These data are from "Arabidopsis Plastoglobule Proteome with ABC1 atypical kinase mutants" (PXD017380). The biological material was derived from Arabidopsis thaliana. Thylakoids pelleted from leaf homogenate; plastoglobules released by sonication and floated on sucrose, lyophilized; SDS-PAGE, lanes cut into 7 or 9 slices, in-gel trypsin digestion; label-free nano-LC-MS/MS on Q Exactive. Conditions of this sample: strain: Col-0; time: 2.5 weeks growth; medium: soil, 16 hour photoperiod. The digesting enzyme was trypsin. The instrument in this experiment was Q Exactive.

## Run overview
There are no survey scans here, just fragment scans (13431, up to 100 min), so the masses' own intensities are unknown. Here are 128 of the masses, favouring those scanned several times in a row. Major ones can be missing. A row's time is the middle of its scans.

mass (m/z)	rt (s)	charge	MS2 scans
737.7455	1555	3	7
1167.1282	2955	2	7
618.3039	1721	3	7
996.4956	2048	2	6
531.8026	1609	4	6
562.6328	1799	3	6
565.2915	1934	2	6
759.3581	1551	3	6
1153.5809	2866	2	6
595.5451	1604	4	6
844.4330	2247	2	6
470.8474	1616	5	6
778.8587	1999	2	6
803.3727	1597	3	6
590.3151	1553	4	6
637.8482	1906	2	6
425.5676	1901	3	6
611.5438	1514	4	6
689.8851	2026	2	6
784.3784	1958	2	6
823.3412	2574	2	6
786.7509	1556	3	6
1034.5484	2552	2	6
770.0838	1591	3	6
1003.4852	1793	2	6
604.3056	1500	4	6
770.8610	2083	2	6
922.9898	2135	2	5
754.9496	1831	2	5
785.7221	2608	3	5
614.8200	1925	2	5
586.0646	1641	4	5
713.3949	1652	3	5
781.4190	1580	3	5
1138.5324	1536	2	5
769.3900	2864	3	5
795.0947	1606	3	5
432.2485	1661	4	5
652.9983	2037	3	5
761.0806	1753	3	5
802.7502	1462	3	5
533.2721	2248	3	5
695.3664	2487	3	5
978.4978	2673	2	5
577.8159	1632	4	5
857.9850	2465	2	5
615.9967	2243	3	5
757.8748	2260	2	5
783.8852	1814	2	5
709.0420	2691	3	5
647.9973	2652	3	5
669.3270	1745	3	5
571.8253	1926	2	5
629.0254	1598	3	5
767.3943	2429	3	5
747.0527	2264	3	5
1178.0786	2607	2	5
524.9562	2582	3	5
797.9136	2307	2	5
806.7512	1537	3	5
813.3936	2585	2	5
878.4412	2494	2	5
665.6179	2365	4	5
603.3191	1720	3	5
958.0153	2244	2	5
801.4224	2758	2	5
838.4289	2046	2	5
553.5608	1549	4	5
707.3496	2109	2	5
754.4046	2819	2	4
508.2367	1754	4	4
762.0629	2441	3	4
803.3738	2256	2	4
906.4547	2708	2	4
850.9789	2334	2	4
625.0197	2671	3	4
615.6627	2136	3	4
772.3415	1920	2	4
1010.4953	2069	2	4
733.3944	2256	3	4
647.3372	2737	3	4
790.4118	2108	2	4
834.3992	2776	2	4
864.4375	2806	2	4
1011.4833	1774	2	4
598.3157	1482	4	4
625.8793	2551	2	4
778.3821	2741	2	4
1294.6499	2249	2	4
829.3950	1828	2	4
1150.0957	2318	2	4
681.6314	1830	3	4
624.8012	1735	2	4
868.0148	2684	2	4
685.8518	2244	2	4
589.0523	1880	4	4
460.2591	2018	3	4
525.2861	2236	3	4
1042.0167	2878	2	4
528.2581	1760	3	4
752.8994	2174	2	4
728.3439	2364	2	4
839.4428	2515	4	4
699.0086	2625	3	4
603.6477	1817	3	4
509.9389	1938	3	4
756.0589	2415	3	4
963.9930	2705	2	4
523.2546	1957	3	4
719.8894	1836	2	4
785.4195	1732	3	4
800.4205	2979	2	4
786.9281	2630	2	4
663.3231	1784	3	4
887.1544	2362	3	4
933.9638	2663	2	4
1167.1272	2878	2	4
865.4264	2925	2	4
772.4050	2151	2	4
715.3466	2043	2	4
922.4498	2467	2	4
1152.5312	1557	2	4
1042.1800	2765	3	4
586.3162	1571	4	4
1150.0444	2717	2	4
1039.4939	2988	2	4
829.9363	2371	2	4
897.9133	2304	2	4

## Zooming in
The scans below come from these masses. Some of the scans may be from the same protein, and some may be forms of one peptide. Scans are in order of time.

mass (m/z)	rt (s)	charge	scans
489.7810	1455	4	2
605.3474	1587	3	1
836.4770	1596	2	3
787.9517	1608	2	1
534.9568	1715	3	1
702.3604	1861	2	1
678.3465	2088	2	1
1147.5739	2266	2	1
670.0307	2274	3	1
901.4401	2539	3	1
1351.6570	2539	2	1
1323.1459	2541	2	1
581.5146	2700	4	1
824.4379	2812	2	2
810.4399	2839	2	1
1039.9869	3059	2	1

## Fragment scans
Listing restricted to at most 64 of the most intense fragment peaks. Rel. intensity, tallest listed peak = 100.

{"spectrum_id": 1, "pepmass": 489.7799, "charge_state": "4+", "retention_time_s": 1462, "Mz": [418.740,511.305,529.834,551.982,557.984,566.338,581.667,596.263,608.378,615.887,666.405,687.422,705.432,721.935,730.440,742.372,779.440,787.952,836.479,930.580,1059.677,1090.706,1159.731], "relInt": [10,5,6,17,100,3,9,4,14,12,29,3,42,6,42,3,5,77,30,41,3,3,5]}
Annotated peaks:
y6	608.378
y7	705.432
y9	930.580
y10++	529.834
y11	1159.731
y12++	615.887
y13++	666.405
y15++	730.440
y16++	787.952
y17++	836.479
y17+++	557.984
y18+++	581.667
y15-NH3++	721.935
y16-NH3++	779.440
Proposed peptide: AAAAPDGATATKPKPPPIGPK
Match probability: 99%
From: Photosystem I reaction center subunit IV A, chloroplastic (PSAE1, Q9S831)

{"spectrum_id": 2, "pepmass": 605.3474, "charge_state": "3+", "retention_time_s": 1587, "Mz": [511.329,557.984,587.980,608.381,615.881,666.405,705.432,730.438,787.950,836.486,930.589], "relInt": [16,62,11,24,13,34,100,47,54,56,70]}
Relative to scan 1, this peptide measures about 142.07 Da lighter. The peaks in common include scan 1's y7, y9, y12++, y13++, y15++, y16++, y17++ and y17+++.
Annotated peaks:
y5	511.329
y6	608.381
y7	705.432
y9	930.589
y12++	615.881
y13++	666.405
y15++	730.438
y16++	787.950
y17++	836.486
y17+++	557.984
Proposed peptide: AAPDGATATKPKPPPIGPK
Match probability: 99%
From: Photosystem I reaction center subunit IV A, chloroplastic (PSAE1, Q9S831)

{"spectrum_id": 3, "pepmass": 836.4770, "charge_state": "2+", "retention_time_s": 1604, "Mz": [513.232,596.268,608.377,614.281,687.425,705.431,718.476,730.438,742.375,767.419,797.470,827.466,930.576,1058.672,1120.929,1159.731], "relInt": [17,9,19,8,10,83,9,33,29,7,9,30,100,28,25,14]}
Relative to scan 2, the neutral mass is about 142.08 Da lighter. The peaks in common include scan 2's y6, y7, y9 and y15++.
Annotated peaks:
y6	608.377
y7	705.431
y9	930.576
y10	1058.672
y11	1159.731
y15++	730.438
b6	513.232
b7	614.281
b8	742.375
b7-H2O	596.268
precursor-H2O++	827.466
Proposed peptide: PDGATATKPKPPPIGPK
Match probability: 90%
From: Photosystem I reaction center subunit IV A, chloroplastic (PSAE1, Q9S831)

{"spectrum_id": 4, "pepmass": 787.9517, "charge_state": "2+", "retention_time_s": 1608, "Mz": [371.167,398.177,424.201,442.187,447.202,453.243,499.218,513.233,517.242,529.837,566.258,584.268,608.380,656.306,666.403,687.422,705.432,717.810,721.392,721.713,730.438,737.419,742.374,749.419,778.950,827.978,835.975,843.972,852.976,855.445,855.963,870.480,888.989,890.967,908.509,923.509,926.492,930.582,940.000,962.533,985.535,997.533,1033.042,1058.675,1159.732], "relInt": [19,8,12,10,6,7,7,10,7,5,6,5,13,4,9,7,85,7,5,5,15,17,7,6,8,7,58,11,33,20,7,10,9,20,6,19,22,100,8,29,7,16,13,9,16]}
Against scan 3, this peptide measures about 97.05 Da lighter. Shared peaks include that scan's y6, y7, y9, y10, y11 and y15++.
Annotated peaks:
y6	608.380
y7	705.432
y9	930.582
y10	1058.675
y10++	529.837
y11	1159.732
y13++	666.403
y15++	730.438
b8	742.374
b9	870.480
b6-H2O	499.218
precursor-H2O++	778.950
Proposed peptide: DGATATKPKPPPIGPK
Match probability: 99%
From: Photosystem I reaction center subunit IV A, chloroplastic (PSAE1, Q9S831)

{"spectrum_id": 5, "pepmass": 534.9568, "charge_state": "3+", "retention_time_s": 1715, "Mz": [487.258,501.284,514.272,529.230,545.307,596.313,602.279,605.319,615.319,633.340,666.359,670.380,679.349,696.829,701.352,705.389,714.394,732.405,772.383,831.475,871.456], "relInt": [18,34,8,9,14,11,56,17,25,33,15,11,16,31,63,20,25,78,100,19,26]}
Annotated peaks:
y4	487.258
y5	602.279
y6	701.352
y7	772.383
y8	871.456
b6	633.340
b7	732.405
b8	831.475
b10++	501.284
b6-H2O	615.319
b7-H2O	714.394
Proposed peptide: FKNVGSVVAVDQDPK
Match probability: 90%
From: Photosystem I reaction center subunit IV A, chloroplastic (PSAE1, Q9S831)

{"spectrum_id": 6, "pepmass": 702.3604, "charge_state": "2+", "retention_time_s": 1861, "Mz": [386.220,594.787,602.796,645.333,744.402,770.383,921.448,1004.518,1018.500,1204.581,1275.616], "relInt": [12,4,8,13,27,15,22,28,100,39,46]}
Annotated peaks:
y9	1018.500
y10	1204.581
y10++	602.796
y11	1275.616
b3	386.220
Proposed peptide: KAWEMGVSDPRK
Match probability: 85%
Runners-up: something else (prob. 15%)
From: Aluminum-activated malate transporter 9 (ALMT9, Q9LS46)

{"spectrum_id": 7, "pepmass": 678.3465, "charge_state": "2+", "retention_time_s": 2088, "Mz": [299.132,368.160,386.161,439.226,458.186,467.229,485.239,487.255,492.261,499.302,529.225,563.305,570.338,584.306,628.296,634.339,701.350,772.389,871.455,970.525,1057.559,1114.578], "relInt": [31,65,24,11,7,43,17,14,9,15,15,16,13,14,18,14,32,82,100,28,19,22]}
Relative to scan 5, this peptide measures about 247.17 Da lighter. Recurring here: scan 5's y4, y6, y7 and y8. Shifted by that mass: that scan's b7 to 485.239 (b5 here), b8 to 584.306 (b6 here).
Annotated peaks:
y4	487.255
y6	701.350
y7	772.389
y8	871.455
y9	970.525
y10	1057.559
y11	1114.578
b3	299.132
b5	485.239
b6	584.306
b4-H2O	368.160
b5-H2O	467.229
Proposed peptide: (+27.99)-NVGSVVAVDQDPK
Match probability: 90%
From: Photosystem I reaction center subunit IV A, chloroplastic (PSAE1, Q9S831) (or a close relative)

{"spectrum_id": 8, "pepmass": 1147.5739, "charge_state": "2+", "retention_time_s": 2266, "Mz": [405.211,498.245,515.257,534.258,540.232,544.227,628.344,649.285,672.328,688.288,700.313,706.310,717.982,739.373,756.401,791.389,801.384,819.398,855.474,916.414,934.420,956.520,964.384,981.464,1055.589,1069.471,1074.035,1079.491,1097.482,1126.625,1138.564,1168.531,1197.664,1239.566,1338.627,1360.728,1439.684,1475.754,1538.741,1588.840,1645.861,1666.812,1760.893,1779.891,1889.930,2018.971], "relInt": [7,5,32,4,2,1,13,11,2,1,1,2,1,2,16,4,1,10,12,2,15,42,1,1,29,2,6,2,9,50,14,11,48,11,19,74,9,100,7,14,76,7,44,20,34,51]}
Annotated peaks:
y5	515.257
y6	628.344
y7	756.401
y8	855.474
y9	956.520
y10	1055.589
y11	1126.625
y12	1197.664
y13	1360.728
y14	1475.754
y15	1588.840
y16	1645.861
y17	1760.893
y18	1889.930
y19	2018.971
y20++	1074.035
b3	405.211
b4	534.258
b5	649.285
b6	706.310
b7	819.398
b8	934.420
b9	1097.482
b10	1168.531
b11	1239.566
b12	1338.627
b13	1439.684
b14	1538.741
b15	1666.812
b16	1779.891
y7-NH3	739.373
b7-H2O	801.384
b8-H2O	916.414
precursor-H2O++	1138.564
Proposed peptide: FKEEDGIDYAAVTVQLPGGER
Match probability: 99%
From: Oxygen-evolving enhancer protein 1-1, chloroplastic (PSBO1, P23321) (or a close relative)

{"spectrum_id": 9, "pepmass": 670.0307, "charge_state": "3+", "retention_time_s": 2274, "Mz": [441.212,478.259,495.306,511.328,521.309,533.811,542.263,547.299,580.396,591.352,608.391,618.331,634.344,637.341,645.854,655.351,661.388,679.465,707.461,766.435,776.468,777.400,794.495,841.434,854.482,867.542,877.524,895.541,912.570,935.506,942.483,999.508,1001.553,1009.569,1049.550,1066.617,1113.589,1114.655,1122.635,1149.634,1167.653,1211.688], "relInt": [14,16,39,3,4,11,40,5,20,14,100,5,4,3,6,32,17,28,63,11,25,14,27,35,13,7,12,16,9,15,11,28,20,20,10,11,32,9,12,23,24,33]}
Annotated peaks:
y3	441.212
y4	542.263
y5	655.351
y6	841.434
y7	942.483
y8	999.508
b5	495.306
b6	608.391
b7	707.461
b8	794.495
b9	895.541
b10	1009.569
b11	1066.617
b11++	533.811
b12	1167.653
y5-CH4SO	591.352
y5-H2O	637.341
y8-CH4SO	935.506
y9-CH4SO	1049.550
b8-H2O	776.468
b9-H2O	877.524
b12-H2O	1149.634
a6	580.396
a7	679.465
a9	867.542
Proposed peptide: RPAVALVSTNGTWITFM(+15.99)K
Match probability: 99%
From: Protein YCF54, chloroplastic (YCF54, Q9LVM3)

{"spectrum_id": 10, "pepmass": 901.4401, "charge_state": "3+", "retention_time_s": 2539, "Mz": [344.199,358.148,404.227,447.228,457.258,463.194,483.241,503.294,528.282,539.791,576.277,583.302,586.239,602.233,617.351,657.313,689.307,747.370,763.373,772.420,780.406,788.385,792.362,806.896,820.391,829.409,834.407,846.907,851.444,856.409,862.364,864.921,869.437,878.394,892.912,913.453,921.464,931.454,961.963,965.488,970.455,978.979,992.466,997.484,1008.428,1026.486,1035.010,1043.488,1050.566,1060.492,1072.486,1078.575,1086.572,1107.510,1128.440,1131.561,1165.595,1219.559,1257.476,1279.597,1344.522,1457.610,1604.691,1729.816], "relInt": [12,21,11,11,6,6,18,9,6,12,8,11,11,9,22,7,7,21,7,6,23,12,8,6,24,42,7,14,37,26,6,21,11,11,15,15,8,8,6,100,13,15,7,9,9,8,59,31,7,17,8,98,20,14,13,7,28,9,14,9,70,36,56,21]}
Annotated peaks:
b3	404.227
b4	503.294
b5	617.351
b6	780.406
b7	851.444
b8	965.488
b8++	483.241
b9	1078.575
b9++	539.791
b10	1165.595
b10++	583.302
b14++	829.409
b15++	864.921
b16++	921.464
b17++	978.979
b18++	1043.488
b6-NH3	763.373
b7-NH3	834.407
b14-H2O++	820.391
b15-NH3++	856.409
b17-NH3++	970.455
int. NYAN	463.194
Proposed peptide: (+57.02)-FAKVNYANISTNNYALDEVEEVAA
Match probability: 55%
Runners-up: FAK(+57.02)VNYANISTNNYALDEVEEVAA (prob. 20%); something else (prob. 25%)
From: Photosystem I reaction center subunit IV A, chloroplastic (PSAE1, Q9S831), if the peptide is right

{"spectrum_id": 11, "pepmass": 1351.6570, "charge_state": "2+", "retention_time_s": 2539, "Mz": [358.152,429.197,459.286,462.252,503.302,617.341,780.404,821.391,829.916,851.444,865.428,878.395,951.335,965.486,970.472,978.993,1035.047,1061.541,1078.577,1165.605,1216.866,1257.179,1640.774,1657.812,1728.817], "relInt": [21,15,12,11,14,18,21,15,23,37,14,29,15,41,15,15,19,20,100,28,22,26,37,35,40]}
Annotated peaks:
b4	503.302
b5	617.341
b6	780.404
b7	851.444
b8	965.486
b9	1078.577
b10	1165.605
b14	1657.812
b15	1728.817
b17++	978.993
b9-NH3	1061.541
b14-NH3	1640.774
b17-NH3++	970.472
int. ALDE	429.197
Proposed peptide: (+57.02)-FAKVNYANISTNNYALDEVEEVAA
Match probability: 35%
Runners-up: something else (prob. 65%)
From: Photosystem I reaction center subunit IV A, chloroplastic (PSAE1, Q9S831), if the peptide is right

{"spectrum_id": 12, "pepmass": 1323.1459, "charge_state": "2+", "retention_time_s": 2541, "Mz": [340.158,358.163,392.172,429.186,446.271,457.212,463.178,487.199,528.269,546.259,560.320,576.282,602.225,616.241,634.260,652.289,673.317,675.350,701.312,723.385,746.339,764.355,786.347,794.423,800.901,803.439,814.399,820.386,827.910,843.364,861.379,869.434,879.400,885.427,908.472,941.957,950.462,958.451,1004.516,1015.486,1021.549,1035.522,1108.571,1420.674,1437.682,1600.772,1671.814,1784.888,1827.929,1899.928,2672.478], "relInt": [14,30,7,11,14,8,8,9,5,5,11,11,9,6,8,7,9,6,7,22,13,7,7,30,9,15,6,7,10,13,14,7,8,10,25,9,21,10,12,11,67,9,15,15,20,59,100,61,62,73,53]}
Annotated peaks:
y8	861.379
b4	446.271
b5	560.320
b6	723.385
b7	794.423
b8	908.472
b9	1021.549
b10	1108.571
b14	1600.772
b14++	800.901
b15	1671.814
b16	1784.888
b17	1899.928
b17++	950.462
y8-H2O	843.364
b9-NH3	1004.516
b13-NH3	1420.674
b15-NH3++	827.910
b17-NH3++	941.957
int. LDE	358.163
Proposed peptide: FAKVNYANISTNNYALDEVEEVAA
Match probability: 90%
From: Photosystem I reaction center subunit IV A, chloroplastic (PSAE1, Q9S831)

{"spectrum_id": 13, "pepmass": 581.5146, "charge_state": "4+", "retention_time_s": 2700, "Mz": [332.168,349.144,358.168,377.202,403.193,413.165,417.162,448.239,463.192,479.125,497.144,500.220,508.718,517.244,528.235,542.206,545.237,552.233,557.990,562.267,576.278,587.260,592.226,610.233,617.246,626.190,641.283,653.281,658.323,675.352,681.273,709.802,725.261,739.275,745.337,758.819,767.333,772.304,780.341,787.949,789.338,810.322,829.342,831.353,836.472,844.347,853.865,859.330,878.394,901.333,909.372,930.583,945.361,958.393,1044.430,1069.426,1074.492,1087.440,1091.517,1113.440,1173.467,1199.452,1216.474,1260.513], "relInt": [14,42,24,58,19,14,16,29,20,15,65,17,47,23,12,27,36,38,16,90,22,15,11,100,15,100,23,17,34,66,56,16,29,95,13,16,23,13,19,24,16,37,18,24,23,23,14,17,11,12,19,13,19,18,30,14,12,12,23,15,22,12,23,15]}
Annotated peaks:
y4	413.165
y5	542.206
y6	641.283
b5	562.267
b6	675.352
b10	1091.517
b5-NH3	545.237
b6-NH3	658.323
b10-NH3	1074.492
Proposed peptide: VNYANISTNNYALDEVEEVAA plus an aluminium ion in place of three protons (+23.958 Da), site not determined
Match probability: 40%
Runners-up: something else (prob. 60%)
From: Photosystem I reaction center subunit IV A, chloroplastic (PSAE1, Q9S831), if the peptide is right

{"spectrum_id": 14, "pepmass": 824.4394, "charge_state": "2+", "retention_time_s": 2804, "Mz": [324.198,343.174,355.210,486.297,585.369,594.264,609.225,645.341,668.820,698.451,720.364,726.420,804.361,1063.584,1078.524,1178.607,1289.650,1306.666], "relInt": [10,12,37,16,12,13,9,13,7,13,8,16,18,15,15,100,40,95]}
Annotated peaks:
y4	486.297
y5	585.369
y6	698.451
y8	1063.584
y9	1178.607
y10	1306.666
y10-NH3	1289.650
b3-H2O	324.198
Proposed peptide: ELVQDFW(+31.99)LVIEPK
Match probability: 85%
Runners-up: something else (prob. 15%)
From: Protein YCF54, chloroplastic (YCF54, Q9LVM3)

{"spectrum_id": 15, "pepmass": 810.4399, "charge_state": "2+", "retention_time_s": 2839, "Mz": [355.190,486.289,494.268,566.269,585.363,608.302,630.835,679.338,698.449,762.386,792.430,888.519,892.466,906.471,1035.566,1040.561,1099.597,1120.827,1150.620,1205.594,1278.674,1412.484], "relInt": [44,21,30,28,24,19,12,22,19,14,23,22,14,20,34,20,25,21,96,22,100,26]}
Against scan 14, this peptide measures about 28.00 Da lighter. The peaks in common include that scan's y4, y5 and y6. Shifted by that mass: scan 14's y9 to 1150.620, y10 to 1278.674.
Annotated peaks:
y4	486.289
y5	585.363
y6	698.449
y7	888.519
y9	1150.620
y10	1278.674
y10-H2O++	630.835
Proposed peptide: ELVQDFW(+3.99)LVIEPK
Match probability: 90%
From: Protein YCF54, chloroplastic (YCF54, Q9LVM3)

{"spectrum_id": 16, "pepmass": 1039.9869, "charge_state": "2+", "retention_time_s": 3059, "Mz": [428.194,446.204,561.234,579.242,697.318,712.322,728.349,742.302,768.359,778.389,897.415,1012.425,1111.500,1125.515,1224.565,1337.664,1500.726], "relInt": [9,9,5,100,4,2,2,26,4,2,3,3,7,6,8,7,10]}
Annotated peaks:
y6	579.242
y7	742.302
b12	1111.500
b13	1224.565
b14	1337.664
b15	1500.726
y6-H2O	561.234
int. PGGSF	446.204
Proposed peptide: VAGDGPLGEAEDLLYPGGSFD
Match probability: 60%
Runners-up: something else (prob. 40%)
From: Chlorophyll a-b binding protein 2, chloroplastic (LHCB1.1, P0CJ48) (or a close relative), if the peptide is right

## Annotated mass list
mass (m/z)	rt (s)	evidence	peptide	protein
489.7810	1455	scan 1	AAAAPDGATATKPKPPPIGPK	PSAE1
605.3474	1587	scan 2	AAPDGATATKPKPPPIGPK	PSAE1
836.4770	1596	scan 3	PDGATATKPKPPPIGPK	PSAE1
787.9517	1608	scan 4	DGATATKPKPPPIGPK	PSAE1
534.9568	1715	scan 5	FKNVGSVVAVDQDPK	PSAE1
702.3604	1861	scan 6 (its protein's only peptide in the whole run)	KAWEMGVSDPRK	ALMT9 (rests on one peptide)
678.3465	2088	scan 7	(+27.99)-NVGSVVAVDQDPK	PSAE1 (or a close relative)
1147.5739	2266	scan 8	FKEEDGIDYAAVTVQLPGGER	PSBO1 (or a close relative)
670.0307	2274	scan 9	RPAVALVSTNGTWITFM(+15.99)K	YCF54
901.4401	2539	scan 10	(+57.02)-FAKVNYANISTNNYALDEVEEVAA (uncertain)	PSAE1, if the peptide is right
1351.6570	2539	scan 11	(+57.02)-FAKVNYANISTNNYALDEVEEVAA (only a guess)	PSAE1, if the peptide is right
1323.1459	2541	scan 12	FAKVNYANISTNNYALDEVEEVAA	PSAE1
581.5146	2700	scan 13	VNYANISTNNYALDEVEEVAA and an aluminium ion in place of three protons (+23.958 Da), position not fixed by the fragments (only a guess)	PSAE1, if the peptide is right
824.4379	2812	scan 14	ELVQDFW(+31.99)LVIEPK	YCF54
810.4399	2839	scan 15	ELVQDFW(+3.99)LVIEPK	YCF54
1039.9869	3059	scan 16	VAGDGPLGEAEDLLYPGGSFD (uncertain)	LHCB1.1 (or a close relative), if the peptide is right

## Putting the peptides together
- Scans 1, 2, 3, 4, 5, 7 and 12: 7 peptides of Photosystem I reaction center subunit IV A, chloroplastic (PSAE1, Q9S831). These scans cover residues 62-82, 97-111 and 120-143 of its 143 residues. 1 of the peptides could also come from a close relative. Scans 10, 11 and 13 may belong here too.
- Scans 9, 14 and 15: 2 peptides of Protein YCF54, chloroplastic (YCF54, Q9LVM3). These scans cover residues 108-120 and 134-151 of its 211 residues.